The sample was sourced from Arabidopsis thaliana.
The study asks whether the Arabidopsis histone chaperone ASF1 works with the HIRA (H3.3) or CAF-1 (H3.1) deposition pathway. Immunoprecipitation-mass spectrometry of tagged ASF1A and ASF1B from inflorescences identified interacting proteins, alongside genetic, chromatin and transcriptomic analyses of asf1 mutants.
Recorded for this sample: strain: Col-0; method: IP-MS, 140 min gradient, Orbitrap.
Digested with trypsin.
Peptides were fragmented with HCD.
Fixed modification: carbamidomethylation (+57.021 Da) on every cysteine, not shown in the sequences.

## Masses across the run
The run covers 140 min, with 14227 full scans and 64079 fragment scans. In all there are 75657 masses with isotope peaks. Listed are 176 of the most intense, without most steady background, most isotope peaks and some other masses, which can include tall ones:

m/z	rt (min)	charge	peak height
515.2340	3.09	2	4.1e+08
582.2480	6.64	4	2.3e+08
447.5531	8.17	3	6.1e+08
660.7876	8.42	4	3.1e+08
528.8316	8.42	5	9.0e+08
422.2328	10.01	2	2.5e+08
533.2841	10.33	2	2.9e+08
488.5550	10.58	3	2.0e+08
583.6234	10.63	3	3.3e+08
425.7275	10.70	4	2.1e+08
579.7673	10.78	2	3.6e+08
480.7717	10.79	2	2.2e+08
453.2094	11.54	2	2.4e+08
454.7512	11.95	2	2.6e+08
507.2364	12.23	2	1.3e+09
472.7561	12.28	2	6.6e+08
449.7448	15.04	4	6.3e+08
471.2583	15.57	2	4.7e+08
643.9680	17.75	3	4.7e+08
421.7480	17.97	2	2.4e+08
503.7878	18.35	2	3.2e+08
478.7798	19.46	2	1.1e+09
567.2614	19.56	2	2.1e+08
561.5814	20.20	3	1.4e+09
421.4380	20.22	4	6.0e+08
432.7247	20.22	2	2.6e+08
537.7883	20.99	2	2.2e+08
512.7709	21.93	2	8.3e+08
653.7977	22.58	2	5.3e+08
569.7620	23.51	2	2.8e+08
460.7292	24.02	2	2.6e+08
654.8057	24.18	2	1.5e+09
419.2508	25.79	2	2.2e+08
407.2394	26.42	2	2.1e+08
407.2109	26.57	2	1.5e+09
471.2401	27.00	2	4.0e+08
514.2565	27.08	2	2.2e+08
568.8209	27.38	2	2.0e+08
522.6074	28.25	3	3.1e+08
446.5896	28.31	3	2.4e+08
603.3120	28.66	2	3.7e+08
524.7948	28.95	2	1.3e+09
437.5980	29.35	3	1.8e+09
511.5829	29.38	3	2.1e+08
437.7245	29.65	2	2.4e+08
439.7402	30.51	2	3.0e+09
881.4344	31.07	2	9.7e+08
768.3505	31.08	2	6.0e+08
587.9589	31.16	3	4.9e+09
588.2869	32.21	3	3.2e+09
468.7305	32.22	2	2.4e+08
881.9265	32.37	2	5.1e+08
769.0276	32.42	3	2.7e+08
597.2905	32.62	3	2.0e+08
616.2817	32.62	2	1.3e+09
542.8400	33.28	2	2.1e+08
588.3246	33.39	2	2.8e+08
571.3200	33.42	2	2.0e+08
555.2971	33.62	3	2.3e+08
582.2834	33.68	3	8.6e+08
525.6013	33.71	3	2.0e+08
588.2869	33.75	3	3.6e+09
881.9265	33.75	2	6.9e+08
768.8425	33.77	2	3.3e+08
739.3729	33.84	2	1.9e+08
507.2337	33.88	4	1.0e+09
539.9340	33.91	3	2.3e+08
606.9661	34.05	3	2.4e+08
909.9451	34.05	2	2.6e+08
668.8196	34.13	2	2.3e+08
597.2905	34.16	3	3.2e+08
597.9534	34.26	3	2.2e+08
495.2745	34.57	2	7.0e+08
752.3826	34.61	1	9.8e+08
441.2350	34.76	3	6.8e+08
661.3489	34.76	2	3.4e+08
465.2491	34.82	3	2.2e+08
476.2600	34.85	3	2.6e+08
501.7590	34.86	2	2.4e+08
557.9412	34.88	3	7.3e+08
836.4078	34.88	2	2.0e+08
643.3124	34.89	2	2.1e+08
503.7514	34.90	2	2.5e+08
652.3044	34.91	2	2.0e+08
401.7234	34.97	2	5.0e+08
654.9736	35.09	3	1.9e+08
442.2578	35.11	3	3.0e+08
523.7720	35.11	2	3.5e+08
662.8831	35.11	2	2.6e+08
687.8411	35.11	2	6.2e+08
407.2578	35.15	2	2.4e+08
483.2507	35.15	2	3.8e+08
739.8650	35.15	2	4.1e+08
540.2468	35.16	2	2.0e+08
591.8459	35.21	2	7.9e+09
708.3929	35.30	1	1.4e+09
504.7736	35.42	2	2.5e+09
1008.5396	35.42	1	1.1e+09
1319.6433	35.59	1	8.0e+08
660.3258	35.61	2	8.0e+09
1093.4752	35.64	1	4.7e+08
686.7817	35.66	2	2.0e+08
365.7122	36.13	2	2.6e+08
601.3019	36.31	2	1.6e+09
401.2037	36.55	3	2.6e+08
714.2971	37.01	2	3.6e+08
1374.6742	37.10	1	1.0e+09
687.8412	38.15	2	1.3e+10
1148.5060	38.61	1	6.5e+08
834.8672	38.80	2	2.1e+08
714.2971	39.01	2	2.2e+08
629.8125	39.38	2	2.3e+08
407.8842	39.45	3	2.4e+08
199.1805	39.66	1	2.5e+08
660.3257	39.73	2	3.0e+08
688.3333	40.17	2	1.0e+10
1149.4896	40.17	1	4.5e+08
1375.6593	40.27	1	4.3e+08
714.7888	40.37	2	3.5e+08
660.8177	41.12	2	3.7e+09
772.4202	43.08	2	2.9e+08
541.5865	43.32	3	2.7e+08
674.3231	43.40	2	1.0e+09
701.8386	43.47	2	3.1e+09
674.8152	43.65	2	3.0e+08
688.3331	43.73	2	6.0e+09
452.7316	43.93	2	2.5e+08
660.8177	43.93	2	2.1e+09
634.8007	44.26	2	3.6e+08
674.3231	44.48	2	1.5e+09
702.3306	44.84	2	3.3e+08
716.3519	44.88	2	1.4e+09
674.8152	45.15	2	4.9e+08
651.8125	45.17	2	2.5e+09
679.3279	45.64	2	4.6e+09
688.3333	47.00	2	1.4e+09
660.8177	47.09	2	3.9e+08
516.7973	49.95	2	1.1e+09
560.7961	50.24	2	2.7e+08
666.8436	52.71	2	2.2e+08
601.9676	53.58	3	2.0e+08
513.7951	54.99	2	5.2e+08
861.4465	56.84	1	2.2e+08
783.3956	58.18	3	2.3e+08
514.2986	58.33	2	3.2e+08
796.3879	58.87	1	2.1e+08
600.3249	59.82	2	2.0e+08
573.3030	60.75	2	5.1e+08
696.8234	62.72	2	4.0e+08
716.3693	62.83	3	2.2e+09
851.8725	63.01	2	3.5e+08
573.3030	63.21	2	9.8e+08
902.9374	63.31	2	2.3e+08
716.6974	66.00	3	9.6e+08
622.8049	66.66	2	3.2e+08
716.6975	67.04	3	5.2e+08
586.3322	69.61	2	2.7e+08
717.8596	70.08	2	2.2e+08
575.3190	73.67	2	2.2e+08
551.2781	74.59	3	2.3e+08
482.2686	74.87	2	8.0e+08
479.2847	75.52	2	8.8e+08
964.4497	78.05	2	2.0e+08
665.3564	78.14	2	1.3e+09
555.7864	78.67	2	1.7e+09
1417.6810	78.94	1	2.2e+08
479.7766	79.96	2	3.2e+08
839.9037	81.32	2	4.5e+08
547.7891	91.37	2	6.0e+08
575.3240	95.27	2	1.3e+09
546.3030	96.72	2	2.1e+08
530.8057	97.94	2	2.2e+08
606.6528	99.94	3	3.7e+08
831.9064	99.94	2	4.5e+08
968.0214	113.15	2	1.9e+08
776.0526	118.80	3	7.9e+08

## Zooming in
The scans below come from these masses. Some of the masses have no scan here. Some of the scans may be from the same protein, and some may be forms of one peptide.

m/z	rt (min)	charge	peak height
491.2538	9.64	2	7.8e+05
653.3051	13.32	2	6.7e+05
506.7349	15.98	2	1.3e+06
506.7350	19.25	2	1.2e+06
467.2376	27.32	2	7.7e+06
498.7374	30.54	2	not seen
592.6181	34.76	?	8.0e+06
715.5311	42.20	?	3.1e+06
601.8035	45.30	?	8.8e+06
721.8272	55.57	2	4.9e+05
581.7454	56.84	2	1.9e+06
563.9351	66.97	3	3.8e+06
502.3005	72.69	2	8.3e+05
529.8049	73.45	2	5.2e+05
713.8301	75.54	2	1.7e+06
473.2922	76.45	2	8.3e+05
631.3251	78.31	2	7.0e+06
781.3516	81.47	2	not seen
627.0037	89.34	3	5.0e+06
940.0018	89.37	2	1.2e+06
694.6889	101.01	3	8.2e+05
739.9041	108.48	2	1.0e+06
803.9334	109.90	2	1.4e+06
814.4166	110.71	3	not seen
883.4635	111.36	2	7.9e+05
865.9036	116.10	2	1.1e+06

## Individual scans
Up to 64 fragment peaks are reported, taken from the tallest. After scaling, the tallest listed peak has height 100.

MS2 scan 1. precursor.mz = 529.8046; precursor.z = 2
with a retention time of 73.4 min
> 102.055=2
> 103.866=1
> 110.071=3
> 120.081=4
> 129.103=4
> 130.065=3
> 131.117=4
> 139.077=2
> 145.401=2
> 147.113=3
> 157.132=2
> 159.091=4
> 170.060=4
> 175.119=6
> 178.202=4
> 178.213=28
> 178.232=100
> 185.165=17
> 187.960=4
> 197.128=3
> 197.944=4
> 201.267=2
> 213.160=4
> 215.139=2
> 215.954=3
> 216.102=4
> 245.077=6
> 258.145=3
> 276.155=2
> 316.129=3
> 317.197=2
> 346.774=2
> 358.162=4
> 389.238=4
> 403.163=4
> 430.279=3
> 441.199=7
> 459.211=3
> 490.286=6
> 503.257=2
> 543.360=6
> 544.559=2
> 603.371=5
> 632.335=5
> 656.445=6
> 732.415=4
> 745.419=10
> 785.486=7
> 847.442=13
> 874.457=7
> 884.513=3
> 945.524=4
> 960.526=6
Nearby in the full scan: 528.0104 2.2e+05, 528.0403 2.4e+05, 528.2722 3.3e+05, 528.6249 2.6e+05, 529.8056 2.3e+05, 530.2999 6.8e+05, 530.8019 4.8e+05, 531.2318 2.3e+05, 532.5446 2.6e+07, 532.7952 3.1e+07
Leading candidate: LCEILLAAR [fairly confident]
Source protein: Serine/threonine-protein phosphatase 4 regulatory subunit-like protein (PP4R2L, Q8VY58)
Annotated peaks: 102.055 is immonium E, 175.119 is y1, 317.197 is y3, 403.163 is b3, 430.279 is y4, 543.360 is y5, 656.445 is y6, 785.486 is y7, 945.524 is y8

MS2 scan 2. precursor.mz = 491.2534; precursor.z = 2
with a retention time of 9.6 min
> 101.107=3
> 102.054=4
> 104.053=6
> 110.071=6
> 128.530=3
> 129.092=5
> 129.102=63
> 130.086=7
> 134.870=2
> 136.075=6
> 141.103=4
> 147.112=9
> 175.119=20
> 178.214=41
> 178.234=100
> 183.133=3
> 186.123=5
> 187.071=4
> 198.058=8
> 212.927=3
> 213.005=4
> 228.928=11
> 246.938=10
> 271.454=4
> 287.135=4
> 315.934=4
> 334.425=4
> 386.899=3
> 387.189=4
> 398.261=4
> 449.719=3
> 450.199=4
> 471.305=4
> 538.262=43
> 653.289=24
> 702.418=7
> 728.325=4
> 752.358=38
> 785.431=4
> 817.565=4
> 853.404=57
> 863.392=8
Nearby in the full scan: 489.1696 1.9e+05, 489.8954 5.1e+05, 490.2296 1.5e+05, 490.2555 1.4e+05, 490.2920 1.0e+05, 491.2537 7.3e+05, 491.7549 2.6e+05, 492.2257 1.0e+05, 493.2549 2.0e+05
Leading candidate: KTVDAYER [confident]
Source protein: Methylcrotonoyl-CoA carboxylase beta chain, mitochondrial (MCCB, Q9LDD8)
Annotated peaks: 101.107 is a1, 102.054 is immonium E, 136.075 is immonium Y, 175.119 is y1, 287.135 is y2-NH3, 387.189 is int(TVDA), 450.199 is y3-NH3, 538.262 is y4, 653.289 is y5, 752.358 is y6, 853.404 is y7

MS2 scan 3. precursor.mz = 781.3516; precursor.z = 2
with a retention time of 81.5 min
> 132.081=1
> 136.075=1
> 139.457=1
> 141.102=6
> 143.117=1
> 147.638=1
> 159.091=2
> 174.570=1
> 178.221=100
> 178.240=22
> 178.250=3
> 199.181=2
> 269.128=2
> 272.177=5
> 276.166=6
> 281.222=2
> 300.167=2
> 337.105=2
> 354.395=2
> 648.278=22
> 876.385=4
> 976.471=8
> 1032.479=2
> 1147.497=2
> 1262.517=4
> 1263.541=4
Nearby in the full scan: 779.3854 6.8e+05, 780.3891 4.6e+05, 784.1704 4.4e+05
Leading candidate: LWDDGVIDPCDTR [confident]
Source protein: Methylcrotonoyl-CoA carboxylase beta chain, mitochondrial (MCCB, Q9LDD8)
Annotated peaks: 159.091 is immonium W, 272.177 is a2, 276.166 is y2, 300.167 is b2, 648.278 is y5, 876.385 is y7, 1032.479 is y9, 1147.497 is y10, 1262.517 is y11

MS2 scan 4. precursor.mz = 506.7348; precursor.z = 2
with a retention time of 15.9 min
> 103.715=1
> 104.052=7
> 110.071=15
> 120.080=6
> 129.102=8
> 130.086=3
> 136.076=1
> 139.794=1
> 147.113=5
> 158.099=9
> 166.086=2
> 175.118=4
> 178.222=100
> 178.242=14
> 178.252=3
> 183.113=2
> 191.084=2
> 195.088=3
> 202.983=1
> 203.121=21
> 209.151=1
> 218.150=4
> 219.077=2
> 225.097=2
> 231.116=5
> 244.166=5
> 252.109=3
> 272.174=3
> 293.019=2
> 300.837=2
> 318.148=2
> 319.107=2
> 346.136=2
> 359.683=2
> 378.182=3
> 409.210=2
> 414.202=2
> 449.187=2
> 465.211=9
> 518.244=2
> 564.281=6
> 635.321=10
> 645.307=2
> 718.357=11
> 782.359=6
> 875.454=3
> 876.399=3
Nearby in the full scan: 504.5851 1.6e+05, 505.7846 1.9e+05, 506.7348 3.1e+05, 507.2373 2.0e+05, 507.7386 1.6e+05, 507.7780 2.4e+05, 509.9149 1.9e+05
Leading candidate: MVM[Oxidation]AVSCAK [confident]
Source protein: Methylcrotonoyl-CoA carboxylase beta chain, mitochondrial (MCCB, Q9LDD8)
Annotated peaks: 104.052 is immonium M, 129.102 is y1-H2O, 130.086 is y1-NH3, 147.113 is y1, 203.121 is a2, 218.150 is y2, 231.116 is b2, 318.148 is int(VM[Oxidation]A), 319.107 is int(SCA), 378.182 is y3, 449.187 is b4, 465.211 is y4, 564.281 is y5, 635.321 is y6, 718.357 is y7-CH4SO, 782.359 is y7

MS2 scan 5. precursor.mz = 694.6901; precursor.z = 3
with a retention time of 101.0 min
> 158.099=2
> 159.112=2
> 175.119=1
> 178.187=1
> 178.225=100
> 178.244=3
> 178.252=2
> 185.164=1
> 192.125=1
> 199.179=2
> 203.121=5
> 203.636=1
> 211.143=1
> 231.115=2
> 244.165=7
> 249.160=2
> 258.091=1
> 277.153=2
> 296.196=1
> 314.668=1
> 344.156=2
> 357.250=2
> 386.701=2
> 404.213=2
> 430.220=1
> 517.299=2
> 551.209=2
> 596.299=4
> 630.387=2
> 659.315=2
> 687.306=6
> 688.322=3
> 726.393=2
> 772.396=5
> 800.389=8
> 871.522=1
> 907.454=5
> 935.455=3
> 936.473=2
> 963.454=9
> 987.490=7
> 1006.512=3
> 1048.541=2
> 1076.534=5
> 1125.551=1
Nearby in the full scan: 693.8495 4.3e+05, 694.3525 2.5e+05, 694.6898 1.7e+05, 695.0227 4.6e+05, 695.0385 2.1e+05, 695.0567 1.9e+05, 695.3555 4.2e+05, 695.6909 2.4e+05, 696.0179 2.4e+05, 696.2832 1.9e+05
Leading candidate: CRLPCIYLVDSGGAYLPK [fairly confident]
Source protein: Methylcrotonoyl-CoA carboxylase beta chain, mitochondrial (MCCB, Q9LDD8)
Annotated peaks: 244.165 is y2, 344.156 is b5++, 357.250 is y3, 430.220 is b3, 659.315 is a5, 687.306 is b5, 772.396 is a6, 800.389 is b6, 907.454 is y9, 935.455 is a7, 963.454 is b7, 1006.512 is y10, 1048.541 is a8, 1076.534 is b8

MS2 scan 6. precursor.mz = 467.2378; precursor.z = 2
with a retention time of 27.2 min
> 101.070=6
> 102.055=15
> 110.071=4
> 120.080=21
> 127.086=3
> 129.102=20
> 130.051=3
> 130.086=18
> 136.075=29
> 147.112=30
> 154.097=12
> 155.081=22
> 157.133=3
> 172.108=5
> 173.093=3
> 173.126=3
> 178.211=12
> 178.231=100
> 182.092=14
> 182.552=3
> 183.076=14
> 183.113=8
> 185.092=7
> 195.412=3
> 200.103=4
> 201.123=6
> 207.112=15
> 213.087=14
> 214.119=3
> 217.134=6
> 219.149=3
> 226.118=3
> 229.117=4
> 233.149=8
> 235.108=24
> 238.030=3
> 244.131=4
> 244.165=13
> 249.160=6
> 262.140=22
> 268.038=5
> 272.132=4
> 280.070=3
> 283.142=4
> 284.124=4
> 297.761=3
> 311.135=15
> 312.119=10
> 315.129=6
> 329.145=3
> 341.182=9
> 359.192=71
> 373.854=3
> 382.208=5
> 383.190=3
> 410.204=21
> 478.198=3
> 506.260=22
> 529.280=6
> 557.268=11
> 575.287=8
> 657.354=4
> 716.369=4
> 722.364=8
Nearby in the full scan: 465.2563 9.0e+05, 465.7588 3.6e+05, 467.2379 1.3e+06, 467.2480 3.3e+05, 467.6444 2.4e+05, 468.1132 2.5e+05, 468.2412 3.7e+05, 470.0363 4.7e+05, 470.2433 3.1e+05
Leading candidate: QAEVFPDK [confident]
Source protein: Methylcrotonoyl-CoA carboxylase beta chain, mitochondrial (MCCB, Q9LDD8)
Annotated peaks: 101.070 is a1, 102.055 is immonium E, 120.080 is immonium F, 129.102 is y1-H2O, 130.086 is y1-NH3, 147.112 is y1, 172.108 is a2, 182.092 is b2-H2O, 183.076 is b2-NH3, 185.092 is int(PD-CO), 200.103 is b2, 201.123 is int(EV-CO), 213.087 is int(PD), 229.117 is int(EV), 244.131 is y2-H2O, 262.140 is y2, 311.135 is b3-H2O, 312.119 is b3-NH3, 329.145 is b3, 341.182 is y3-H2O, 359.192 is y3, 410.204 is b4-H2O, 506.260 is y4, 557.268 is b5-H2O, 575.287 is b5, 716.369 is y6-H2O

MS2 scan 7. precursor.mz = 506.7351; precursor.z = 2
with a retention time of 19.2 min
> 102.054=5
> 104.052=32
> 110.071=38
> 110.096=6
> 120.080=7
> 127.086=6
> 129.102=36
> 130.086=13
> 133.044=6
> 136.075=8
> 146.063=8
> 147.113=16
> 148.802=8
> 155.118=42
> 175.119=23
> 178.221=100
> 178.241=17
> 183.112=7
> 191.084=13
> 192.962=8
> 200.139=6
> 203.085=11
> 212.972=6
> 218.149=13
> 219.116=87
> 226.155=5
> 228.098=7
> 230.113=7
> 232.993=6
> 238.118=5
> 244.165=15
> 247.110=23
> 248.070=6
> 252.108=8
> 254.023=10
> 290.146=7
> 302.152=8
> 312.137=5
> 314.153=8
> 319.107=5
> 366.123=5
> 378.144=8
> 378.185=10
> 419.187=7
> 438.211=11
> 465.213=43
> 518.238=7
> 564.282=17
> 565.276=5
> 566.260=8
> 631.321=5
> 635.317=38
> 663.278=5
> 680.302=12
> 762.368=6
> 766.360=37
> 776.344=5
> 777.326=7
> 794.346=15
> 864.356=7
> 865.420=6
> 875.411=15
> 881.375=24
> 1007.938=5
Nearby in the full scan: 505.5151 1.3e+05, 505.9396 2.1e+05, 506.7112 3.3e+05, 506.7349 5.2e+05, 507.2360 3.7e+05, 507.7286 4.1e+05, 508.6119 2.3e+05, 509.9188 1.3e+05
Same precursor as scan 4, but 3 min later. A modification may sit on another residue here, which would move the fragments between the two sites. Shared peaks include that scan's y1, y2, y3, y4, y5 and y6.
Leading candidate: M[Oxidation]VMAVSCAK [confident]
Source protein: Methylcrotonoyl-CoA carboxylase beta chain, mitochondrial (MCCB, Q9LDD8)
Annotated peaks: 104.052 is immonium M, 129.102 is y1-H2O, 130.086 is y1-NH3, 133.044 is immonium C(cam), 147.113 is y1, 183.112 is b2-CH4SO, 200.139 is y2-H2O, 218.149 is y2, 219.116 is a2, 247.110 is b2, 302.152 is int(VMA), 314.153 is b3-CH4SO, 319.107 is int(SCA), 378.185 is y3, 465.213 is y4, 564.282 is y5, 635.317 is y6, 766.360 is y7, 865.420 is y8

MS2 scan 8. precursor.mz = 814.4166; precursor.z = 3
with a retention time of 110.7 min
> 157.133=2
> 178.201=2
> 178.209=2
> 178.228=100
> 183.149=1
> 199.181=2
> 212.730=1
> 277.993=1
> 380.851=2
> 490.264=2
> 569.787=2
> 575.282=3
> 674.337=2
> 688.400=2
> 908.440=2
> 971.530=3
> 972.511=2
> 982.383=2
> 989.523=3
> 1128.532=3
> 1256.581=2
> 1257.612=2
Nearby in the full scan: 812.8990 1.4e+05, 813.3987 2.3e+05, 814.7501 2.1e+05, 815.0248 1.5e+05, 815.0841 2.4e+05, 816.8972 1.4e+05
Leading candidate: KADLLFVDSPVGAGYSFVEGNQK [fairly confident]
Source protein: Serine carboxypeptidase-like 51 (SCPL51, Q67Y83)
Annotated peaks: 575.282 is y5, 674.337 is y6, 688.400 is b6, 908.440 is y8, 971.530 is b9-H2O, 972.511 is b9-NH3, 989.523 is b9, 1128.532 is y10, 1256.581 is y12

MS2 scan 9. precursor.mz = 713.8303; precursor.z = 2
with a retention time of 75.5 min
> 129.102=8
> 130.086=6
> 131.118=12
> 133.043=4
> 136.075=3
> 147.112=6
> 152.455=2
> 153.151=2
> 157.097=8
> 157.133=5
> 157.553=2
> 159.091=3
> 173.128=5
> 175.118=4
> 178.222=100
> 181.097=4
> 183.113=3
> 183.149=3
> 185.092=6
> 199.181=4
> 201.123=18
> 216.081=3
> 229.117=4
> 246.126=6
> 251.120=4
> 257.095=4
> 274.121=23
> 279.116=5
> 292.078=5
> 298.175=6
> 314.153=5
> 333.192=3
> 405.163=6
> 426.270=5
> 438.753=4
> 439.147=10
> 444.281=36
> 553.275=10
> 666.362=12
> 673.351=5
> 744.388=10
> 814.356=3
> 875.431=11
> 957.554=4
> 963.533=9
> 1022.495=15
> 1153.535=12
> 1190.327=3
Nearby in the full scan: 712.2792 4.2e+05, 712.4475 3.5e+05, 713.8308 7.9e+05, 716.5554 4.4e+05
Leading candidate: ICMFMANDPTVK [confident]
Source protein: Methylcrotonoyl-CoA carboxylase beta chain, mitochondrial (MCCB, Q9LDD8)
Annotated peaks: 129.102 is y1-H2O, 130.086 is y1-NH3, 133.043 is immonium C(cam), 147.112 is y1, 246.126 is a2, 274.121 is b2, 298.175 is int(PTV), 405.163 is b3, 426.270 is y4-H2O, 439.147 is int(CMF), 444.281 is y4, 673.351 is y6, 744.388 is y7, 875.431 is y8, 1022.495 is y9, 1153.535 is y10

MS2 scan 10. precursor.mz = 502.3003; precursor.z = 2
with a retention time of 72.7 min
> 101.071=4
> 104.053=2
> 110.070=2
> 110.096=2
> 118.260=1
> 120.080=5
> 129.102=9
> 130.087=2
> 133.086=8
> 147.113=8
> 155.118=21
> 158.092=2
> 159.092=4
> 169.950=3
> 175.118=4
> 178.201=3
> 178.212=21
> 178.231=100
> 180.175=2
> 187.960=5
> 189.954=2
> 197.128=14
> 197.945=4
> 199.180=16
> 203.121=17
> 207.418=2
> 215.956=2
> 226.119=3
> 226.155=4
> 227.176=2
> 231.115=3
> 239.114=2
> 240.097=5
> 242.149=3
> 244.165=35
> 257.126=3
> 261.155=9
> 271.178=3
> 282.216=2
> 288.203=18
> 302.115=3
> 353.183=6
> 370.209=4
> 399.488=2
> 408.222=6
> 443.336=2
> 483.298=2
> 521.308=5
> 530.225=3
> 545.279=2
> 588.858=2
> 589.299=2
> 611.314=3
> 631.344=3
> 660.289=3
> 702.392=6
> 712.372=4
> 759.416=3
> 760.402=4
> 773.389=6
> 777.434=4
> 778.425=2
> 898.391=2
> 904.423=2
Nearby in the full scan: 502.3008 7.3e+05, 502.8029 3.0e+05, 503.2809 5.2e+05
Leading candidate: LLQQLFNK [fairly confident]
Source protein: Serine carboxypeptidase-like 51 (SCPL51, Q67Y83)
Annotated peaks: 101.071 is immonium Q, 120.080 is immonium F, 129.102 is y1-H2O, 130.087 is y1-NH3, 147.113 is y1, 199.180 is a2, 227.176 is b2, 261.155 is y2, 408.222 is y3, 483.298 is b4, 521.308 is y4, 760.402 is y6-NH3, 777.434 is y6

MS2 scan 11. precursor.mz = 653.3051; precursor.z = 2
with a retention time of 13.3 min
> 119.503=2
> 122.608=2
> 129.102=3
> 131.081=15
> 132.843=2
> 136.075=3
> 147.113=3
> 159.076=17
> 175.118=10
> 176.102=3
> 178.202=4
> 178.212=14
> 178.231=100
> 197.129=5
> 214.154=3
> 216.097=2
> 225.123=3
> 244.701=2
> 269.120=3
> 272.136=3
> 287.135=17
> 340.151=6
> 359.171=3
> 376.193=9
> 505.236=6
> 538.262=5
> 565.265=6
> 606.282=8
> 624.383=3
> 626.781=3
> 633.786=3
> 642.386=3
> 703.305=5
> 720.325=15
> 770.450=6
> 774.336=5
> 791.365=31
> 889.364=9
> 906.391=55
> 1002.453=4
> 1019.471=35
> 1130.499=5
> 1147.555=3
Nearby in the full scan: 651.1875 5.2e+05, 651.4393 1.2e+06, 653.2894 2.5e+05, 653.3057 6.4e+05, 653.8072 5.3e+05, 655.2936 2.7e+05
Leading candidate: SAQLDANTESNR [confident]
Source protein: Protein OBERON 4 (OBE4, Q84TI3)
Annotated peaks: 131.081 is a2, 159.076 is b2, 175.118 is y1, 216.097 is int(NT), 269.120 is b3-H2O, 272.136 is y2-NH3, 287.135 is b3, 359.171 is y3-NH3, 376.193 is y3, 505.236 is y4, 565.265 is y10-H2O++, 606.282 is y5, 703.305 is y6-NH3, 720.325 is y6, 774.336 is y7-NH3, 791.365 is y7, 889.364 is y8-NH3, 906.391 is y8, 1002.453 is y9-NH3, 1019.471 is y9, 1130.499 is y10-NH3

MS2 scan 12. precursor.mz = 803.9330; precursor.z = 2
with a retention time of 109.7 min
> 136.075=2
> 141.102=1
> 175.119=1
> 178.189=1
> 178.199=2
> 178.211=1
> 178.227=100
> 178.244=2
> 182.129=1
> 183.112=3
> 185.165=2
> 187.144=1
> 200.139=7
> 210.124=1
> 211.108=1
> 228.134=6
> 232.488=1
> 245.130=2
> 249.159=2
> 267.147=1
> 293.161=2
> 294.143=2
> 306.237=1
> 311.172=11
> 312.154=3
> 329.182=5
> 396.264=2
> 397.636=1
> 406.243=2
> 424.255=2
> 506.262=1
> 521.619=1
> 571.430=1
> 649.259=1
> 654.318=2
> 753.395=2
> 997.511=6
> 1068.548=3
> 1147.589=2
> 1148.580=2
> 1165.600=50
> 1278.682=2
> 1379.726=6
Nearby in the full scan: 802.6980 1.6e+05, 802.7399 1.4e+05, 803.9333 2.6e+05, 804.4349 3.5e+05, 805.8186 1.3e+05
Leading candidate: QVTIPAPFVASFSSR [confident]
Source protein: Subtilisin-like protease SBT4.14 (SBT4.14, Q9LLL8)
Annotated peaks: 175.119 is y1, 200.139 is a2, 210.124 is b2-H2O, 211.108 is b2-NH3, 228.134 is b2, 245.130 is int(PF), 311.172 is b3-H2O, 312.154 is b3-NH3, 329.182 is b3, 424.255 is b4-H2O, 654.318 is y6, 753.395 is y7, 997.511 is y9, 1068.548 is y10, 1147.589 is y11-H2O, 1148.580 is y11-NH3, 1165.600 is y11, 1278.682 is y12, 1379.726 is y13

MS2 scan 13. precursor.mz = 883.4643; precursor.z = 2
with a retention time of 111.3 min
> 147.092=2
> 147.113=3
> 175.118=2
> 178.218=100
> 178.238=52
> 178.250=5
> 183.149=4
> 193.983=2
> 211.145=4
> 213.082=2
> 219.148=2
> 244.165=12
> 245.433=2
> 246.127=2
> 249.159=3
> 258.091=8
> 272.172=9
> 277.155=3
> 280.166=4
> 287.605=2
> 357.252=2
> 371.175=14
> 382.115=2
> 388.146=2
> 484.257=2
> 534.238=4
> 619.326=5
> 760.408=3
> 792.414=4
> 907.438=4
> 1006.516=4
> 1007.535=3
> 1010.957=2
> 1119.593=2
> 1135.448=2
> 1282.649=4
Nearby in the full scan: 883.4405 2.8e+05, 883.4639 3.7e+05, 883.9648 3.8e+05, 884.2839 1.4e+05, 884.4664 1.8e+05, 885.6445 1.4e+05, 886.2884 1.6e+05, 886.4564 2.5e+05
Compared with scan 5, the neutral mass is about 316.13 Da lighter. The peaks in common include scan 5's y2, y3, y9 and y10. Moved by the same mass: that scan's b5 to 371.175 (b3 here), b6 to 484.257 (b4 here), b8 to 760.408 (b6 here).
Leading candidate: LPCIYLVDSGGAYLPK [confident]
Source protein: Methylcrotonoyl-CoA carboxylase beta chain, mitochondrial (MCCB, Q9LDD8)
Annotated peaks: 147.113 is y1, 183.149 is a2, 211.145 is b2, 244.165 is y2, 357.252 is y3, 371.175 is b3, 484.257 is b4, 534.238 is int(PCIY), 760.408 is b6, 792.414 is y8, 907.438 is y9, 1006.516 is y10, 1119.593 is y11, 1282.649 is y12

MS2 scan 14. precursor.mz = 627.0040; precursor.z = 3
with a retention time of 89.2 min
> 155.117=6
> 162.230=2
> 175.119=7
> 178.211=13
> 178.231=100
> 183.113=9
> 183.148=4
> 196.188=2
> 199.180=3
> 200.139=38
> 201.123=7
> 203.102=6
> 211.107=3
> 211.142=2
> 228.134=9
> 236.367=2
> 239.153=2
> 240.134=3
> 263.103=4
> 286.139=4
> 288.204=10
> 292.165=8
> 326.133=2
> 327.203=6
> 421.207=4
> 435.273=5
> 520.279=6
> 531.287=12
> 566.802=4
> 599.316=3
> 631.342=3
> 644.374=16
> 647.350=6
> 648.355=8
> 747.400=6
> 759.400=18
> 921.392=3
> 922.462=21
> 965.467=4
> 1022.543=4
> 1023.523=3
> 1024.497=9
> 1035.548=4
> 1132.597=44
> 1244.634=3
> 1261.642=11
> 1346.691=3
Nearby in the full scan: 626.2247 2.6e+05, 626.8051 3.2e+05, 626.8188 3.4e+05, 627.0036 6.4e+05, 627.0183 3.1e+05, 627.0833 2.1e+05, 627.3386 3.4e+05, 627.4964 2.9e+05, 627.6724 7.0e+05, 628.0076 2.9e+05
Leading candidate: NLVYKEPLYDINELR [confident]
Source protein: Methylcrotonoyl-CoA carboxylase beta chain, mitochondrial (MCCB, Q9LDD8)
Annotated peaks: 175.119 is y1, 183.148 is int(PL-CO), 200.139 is a2, 211.107 is b2-NH3, 211.142 is int(PL), 228.134 is b2, 288.204 is y2, 292.165 is int(YK), 327.203 is b3, 421.207 is int(YKE), 520.279 is int(VYKE), 531.287 is y4, 566.802 is y9++, 644.374 is y5, 747.400 is b6, 759.400 is y6, 922.462 is y7, 1035.548 is y8, 1132.597 is y9, 1261.642 is y10

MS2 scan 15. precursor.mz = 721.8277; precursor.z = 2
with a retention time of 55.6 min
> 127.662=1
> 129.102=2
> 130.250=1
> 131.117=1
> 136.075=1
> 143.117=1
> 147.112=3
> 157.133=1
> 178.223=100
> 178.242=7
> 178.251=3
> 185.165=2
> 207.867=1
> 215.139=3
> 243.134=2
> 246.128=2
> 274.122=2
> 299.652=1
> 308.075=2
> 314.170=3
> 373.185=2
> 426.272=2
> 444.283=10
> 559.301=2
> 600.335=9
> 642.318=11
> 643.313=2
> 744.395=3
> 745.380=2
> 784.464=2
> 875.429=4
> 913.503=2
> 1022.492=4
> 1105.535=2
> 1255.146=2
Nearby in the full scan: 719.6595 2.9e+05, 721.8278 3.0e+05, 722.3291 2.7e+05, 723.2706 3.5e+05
Compared with scan 9, the neutral mass is about 15.99 Da heavier. The peaks in common include scan 9's b2, y1, y4, y7, y8 and y9.
Leading candidate: ICM[Oxidation]FMANDPTVK [confident]
Source protein: Methylcrotonoyl-CoA carboxylase beta chain, mitochondrial (MCCB, Q9LDD8)
Annotated peaks: 129.102 is y1-H2O, 147.112 is y1, 246.128 is a2, 274.122 is b2, 426.272 is y4-H2O, 444.283 is y4, 559.301 is y5, 744.395 is y7, 875.429 is y8, 1022.492 is y9, 1105.535 is y10-CH4SO

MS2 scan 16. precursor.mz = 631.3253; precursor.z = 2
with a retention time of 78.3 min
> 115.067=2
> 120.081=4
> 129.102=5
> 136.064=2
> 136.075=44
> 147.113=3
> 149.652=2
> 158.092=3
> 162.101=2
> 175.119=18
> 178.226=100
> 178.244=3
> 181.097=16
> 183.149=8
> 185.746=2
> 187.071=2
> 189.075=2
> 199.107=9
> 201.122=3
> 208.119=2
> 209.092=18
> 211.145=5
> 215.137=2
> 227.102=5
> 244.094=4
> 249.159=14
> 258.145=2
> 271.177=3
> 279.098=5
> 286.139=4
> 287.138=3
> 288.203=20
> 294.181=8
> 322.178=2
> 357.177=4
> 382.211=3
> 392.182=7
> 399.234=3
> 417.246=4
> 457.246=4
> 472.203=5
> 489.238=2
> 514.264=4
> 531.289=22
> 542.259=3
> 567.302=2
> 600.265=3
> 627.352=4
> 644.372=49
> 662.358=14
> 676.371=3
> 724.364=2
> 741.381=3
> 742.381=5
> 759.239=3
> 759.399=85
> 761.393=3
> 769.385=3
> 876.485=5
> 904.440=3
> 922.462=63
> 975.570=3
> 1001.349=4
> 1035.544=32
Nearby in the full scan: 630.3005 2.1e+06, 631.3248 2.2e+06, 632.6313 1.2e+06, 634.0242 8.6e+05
Against scan 14, this peptide measures about 617.35 Da lighter. Recurring here: that scan's y1, y2, y4, y5, y6, y7 and y8.
Leading candidate: EPLYDINELR [confident]
Source protein: Methylcrotonoyl-CoA carboxylase beta chain, mitochondrial (MCCB, Q9LDD8)
Annotated peaks: 136.075 is immonium Y, 158.092 is y1-NH3, 175.119 is y1, 183.149 is int(PL-CO), 199.107 is a2, 209.092 is b2-H2O, 211.145 is int(PL), 227.102 is b2, 244.094 is int(NE), 271.177 is y2-NH3, 279.098 is int(YD), 288.203 is y2, 322.178 is b3-H2O, 357.177 is int(INE), 392.182 is int(LYD), 399.234 is y3-H2O, 417.246 is y3, 472.203 is int(DINE), 514.264 is y4-NH3, 531.289 is y4, 600.265 is b5-H2O, 627.352 is y5-NH3, 644.372 is y5, 741.381 is y6-H2O, 759.399 is y6, 922.462 is y7, 1035.544 is y8

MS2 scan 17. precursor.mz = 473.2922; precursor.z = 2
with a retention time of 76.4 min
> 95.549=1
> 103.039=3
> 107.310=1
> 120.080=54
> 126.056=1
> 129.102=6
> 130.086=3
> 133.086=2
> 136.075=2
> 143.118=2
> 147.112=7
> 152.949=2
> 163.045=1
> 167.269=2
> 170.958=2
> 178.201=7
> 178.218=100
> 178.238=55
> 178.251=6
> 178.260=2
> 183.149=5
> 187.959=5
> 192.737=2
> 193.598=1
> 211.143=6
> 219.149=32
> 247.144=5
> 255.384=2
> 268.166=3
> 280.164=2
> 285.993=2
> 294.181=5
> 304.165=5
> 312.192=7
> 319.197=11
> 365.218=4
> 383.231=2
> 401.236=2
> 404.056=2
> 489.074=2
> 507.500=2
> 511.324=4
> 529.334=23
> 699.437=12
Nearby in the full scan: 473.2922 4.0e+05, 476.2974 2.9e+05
Leading candidate: FVGLPLTAK [confident]
Source protein: Subtilisin-like protease SBT4.14 (SBT4.14, Q9LLL8)
Annotated peaks: 120.080 is immonium F, 129.102 is y1-H2O, 130.086 is y1-NH3, 147.112 is y1, 219.149 is a2, 247.144 is b2, 268.166 is int(GLP), 294.181 is int(PLT-H2O), 304.165 is b3, 312.192 is int(PLT), 319.197 is y3, 383.231 is int(PLTA), 511.324 is y5-H2O, 529.334 is y5, 699.437 is y7

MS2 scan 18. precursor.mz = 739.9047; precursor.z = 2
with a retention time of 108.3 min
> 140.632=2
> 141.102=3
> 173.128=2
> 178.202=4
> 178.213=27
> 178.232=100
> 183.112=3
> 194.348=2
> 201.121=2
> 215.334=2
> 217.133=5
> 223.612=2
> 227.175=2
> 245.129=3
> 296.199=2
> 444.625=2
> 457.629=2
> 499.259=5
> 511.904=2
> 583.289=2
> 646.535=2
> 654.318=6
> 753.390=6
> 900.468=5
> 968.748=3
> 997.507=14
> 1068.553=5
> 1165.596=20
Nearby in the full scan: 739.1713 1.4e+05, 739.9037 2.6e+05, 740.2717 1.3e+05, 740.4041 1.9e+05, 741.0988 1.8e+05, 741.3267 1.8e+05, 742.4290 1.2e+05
Compared with scan 12, this peptide measures about 128.06 Da lighter. Shared peaks include that scan's y6, y7, y9, y10 and y11. Shifted by that mass: scan 12's b3 to 201.121 (b2 here).
Leading candidate: VTIPAPFVASFSSR [confident]
Source protein: Subtilisin-like protease SBT4.14 (SBT4.14, Q9LLL8)
Annotated peaks: 173.128 is a2, 183.112 is b2-H2O, 201.121 is b2, 245.129 is y2-NH3, 296.199 is b3-H2O, 499.259 is y9++, 583.289 is y5, 654.318 is y6, 753.390 is y7, 900.468 is y8, 997.507 is y9, 1068.553 is y10, 1165.596 is y11

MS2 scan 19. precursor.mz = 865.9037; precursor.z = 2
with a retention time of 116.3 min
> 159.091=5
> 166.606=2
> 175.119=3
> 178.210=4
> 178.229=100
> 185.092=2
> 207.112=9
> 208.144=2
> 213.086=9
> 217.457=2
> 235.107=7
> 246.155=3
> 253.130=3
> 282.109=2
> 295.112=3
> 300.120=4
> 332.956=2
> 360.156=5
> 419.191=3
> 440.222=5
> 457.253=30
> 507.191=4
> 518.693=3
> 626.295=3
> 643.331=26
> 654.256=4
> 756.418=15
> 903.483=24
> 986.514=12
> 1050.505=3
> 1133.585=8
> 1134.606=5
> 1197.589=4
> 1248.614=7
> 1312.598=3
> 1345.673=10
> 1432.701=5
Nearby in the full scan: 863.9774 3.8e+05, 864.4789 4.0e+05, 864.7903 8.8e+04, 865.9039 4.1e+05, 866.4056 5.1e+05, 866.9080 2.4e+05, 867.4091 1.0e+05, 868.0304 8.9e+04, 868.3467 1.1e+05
Leading candidate: AYSPDFM[Oxidation]FIWPNAR [confident]
Source protein: Methylcrotonoyl-CoA carboxylase beta chain, mitochondrial (MCCB, Q9LDD8)
Annotated peaks: 159.091 is immonium W, 175.119 is y1, 185.092 is int(SP), 207.112 is a2, 213.086 is int(PD), 235.107 is b2, 246.155 is y2, 282.109 is int(SPD-H2O), 295.112 is int(FM[Oxidation]), 300.120 is int(SPD), 360.156 is int(PDF), 419.191 is b4, 440.222 is y4-NH3, 457.253 is y4, 507.191 is int(PDFM[Oxidation]), 626.295 is y5-NH3, 643.331 is y5, 654.256 is int(PDFM[Oxidation]F), 756.418 is y6, 903.483 is y7, 986.514 is y8-CH4SO, 1050.505 is y8, 1133.585 is y9-CH4SO, 1197.589 is y9, 1248.614 is y10-CH4SO, 1312.598 is y10, 1345.673 is y11-CH4SO, 1432.701 is y12-CH4SO

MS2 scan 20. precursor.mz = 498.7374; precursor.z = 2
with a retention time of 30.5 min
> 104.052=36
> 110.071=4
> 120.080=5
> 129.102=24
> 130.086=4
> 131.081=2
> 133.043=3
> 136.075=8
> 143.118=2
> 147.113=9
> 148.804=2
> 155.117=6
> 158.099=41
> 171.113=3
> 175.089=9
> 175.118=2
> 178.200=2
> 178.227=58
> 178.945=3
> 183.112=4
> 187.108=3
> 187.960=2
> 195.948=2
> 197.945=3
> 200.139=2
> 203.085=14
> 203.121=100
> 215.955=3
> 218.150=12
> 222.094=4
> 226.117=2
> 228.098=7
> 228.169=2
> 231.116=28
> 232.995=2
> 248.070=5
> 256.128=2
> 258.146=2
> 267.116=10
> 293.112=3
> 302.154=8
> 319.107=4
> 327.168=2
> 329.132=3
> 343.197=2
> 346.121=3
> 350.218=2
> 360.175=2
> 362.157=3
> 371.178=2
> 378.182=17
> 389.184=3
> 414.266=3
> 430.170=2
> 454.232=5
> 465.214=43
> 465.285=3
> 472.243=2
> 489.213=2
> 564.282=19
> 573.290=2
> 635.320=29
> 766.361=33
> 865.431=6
Compared with scan 4, this peptide measures about 15.99 Da lighter. The peaks in common include scan 4's b2, y1, y2, y3, y4, y5 and y6. Moved by the same mass: scan 4's y7 to 766.361.
Leading candidate: MVMAVSCAK [confident]
Source protein: Methylcrotonoyl-CoA carboxylase beta chain, mitochondrial (MCCB, Q9LDD8)
Annotated peaks: 104.052 is immonium M, 129.102 is y1-H2O, 130.086 is y1-NH3, 133.043 is immonium C(cam), 143.118 is int(AV-CO), 147.113 is y1, 171.113 is int(AV), 175.089 is int(MA-CO), 187.108 is int(VS), 200.139 is y2-H2O, 203.085 is int(MA), 203.121 is a2, 218.150 is y2, 231.116 is b2, 248.070 is int(SC), 258.146 is int(AVS), 302.154 is int(VMA), 319.107 is int(SCA), 362.157 is b3, 378.182 is y3, 389.184 is int(MAVS), 465.214 is y4, 564.282 is y5, 635.320 is y6, 766.361 is y7, 865.431 is y8

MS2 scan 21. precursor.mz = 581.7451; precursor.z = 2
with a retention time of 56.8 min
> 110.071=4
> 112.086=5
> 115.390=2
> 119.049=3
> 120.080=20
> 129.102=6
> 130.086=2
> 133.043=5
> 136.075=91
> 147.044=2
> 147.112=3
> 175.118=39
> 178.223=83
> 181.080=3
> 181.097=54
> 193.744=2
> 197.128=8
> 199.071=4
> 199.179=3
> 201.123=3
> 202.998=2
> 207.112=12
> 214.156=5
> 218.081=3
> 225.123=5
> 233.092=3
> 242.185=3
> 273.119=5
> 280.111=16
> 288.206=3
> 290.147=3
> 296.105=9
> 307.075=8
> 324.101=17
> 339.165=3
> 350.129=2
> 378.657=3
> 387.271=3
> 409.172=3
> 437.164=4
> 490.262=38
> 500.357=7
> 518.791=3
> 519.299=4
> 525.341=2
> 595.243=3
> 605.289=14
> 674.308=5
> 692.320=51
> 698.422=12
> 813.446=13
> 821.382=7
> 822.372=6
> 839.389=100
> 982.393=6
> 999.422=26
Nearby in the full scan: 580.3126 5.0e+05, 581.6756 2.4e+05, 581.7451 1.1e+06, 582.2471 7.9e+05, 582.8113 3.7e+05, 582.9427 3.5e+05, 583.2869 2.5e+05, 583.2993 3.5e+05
Leading candidate: YCFSDSLDR [confident]
Source protein: Subtilisin-like protease SBT4.14 (SBT4.14, Q9LLL8)
Annotated peaks: 112.086 is immonium R-NH3, 120.080 is immonium F, 133.043 is immonium C(cam), 136.075 is immonium Y, 175.118 is y1, 201.123 is int(SL), 273.119 is y2-NH3, 290.147 is y2, 296.105 is a2, 324.101 is b2, 437.164 is int(FSDS), 490.262 is y4, 605.289 is y5, 674.308 is y6-H2O, 692.320 is y6, 821.382 is y7-H2O, 839.389 is y7, 982.393 is y8-NH3, 999.422 is y8

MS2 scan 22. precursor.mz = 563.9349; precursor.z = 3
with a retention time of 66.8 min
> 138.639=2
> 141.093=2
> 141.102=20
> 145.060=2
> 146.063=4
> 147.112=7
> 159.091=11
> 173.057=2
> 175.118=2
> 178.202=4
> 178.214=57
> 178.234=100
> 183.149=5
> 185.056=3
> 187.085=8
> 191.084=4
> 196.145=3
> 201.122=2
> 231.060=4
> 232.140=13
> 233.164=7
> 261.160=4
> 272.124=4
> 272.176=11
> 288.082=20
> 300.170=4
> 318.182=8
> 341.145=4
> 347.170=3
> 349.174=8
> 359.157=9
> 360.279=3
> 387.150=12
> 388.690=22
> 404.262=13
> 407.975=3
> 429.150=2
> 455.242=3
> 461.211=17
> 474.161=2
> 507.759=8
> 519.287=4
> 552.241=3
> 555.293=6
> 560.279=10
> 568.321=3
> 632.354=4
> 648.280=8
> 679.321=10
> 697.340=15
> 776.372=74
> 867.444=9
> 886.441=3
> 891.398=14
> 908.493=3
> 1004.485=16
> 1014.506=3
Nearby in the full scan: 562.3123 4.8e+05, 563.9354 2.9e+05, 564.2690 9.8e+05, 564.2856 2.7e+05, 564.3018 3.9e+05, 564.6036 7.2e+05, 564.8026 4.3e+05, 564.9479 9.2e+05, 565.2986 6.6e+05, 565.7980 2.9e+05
Against scan 3, this peptide measures about 128.09 Da heavier. Recurring here: that scan's b2. Shifted by that mass: that scan's y2 to 404.262 (y3 here), y5 to 776.372 (y6 here), y7 to 1004.485 (y8 here).
Leading candidate: LWDDGVIDPCDTRK [confident]
Source protein: Methylcrotonoyl-CoA carboxylase beta chain, mitochondrial (MCCB, Q9LDD8)
Annotated peaks: 147.112 is y1, 159.091 is immonium W, 272.124 is int(DGV), 272.176 is a2, 288.082 is int(DDG), 300.170 is b2, 387.150 is int(DDGV), 388.690 is y6++, 404.262 is y3, 474.161 is int(WDDG), 519.287 is y4, 679.321 is y5, 776.372 is y6, 891.398 is y7, 1004.485 is y8

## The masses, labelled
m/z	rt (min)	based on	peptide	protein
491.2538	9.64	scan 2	KTVDAYER	MCCB
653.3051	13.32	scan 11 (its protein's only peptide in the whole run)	SAQLDANTESNR	OBE4 (rests on one peptide)
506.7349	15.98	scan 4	MVM[Oxidation]AVSCAK	MCCB
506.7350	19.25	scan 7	M[Oxidation]VMAVSCAK	MCCB
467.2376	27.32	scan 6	QAEVFPDK	MCCB
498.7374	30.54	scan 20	MVMAVSCAK	MCCB
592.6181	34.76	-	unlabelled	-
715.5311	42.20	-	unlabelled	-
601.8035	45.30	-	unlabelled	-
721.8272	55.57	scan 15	ICM[Oxidation]FMANDPTVK	MCCB
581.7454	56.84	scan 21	YCFSDSLDR	SBT4.14
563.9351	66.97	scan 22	LWDDGVIDPCDTRK	MCCB
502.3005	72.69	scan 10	LLQQLFNK	SCPL51
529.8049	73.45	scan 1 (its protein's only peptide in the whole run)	LCEILLAAR	PP4R2L (rests on one peptide)
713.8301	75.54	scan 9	ICMFMANDPTVK	MCCB
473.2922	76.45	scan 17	FVGLPLTAK	SBT4.14
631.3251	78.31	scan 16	EPLYDINELR	MCCB
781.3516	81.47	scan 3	LWDDGVIDPCDTR	MCCB
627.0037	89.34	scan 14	NLVYKEPLYDINELR	MCCB
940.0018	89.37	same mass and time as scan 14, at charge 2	NLVYKEPLYDINELR	MCCB
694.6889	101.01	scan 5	CRLPCIYLVDSGGAYLPK	MCCB
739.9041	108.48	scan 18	VTIPAPFVASFSSR	SBT4.14
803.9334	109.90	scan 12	QVTIPAPFVASFSSR	SBT4.14
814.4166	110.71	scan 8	KADLLFVDSPVGAGYSFVEGNQK	SCPL51
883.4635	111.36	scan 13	LPCIYLVDSGGAYLPK	MCCB
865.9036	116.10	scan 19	AYSPDFM[Oxidation]FIWPNAR	MCCB

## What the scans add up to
- Scans 2, 3, 4, 5, 6, 7, 9, 13, 14, 15, 16, 19, 20 and 22: 11 peptides of Methylcrotonoyl-CoA carboxylase beta chain, mitochondrial (MCCB, Q9LDD8). These scans cover residues 148-159, 181-206, 328-342, 449-457, 480-493, 532-539 and 550-563 of its 587 residues.
- Scans 8 and 10: 2 peptides of Serine carboxypeptidase-like 51 (SCPL51, Q67Y83). These scans cover residues 105-127 and 144-151 of its 461 residues.
- Scans 12, 17, 18 and 21: 4 peptides of Subtilisin-like protease SBT4.14 (SBT4.14, Q9LLL8). These scans cover residues 122-130, 387-395 and 472-486 of its 749 residues.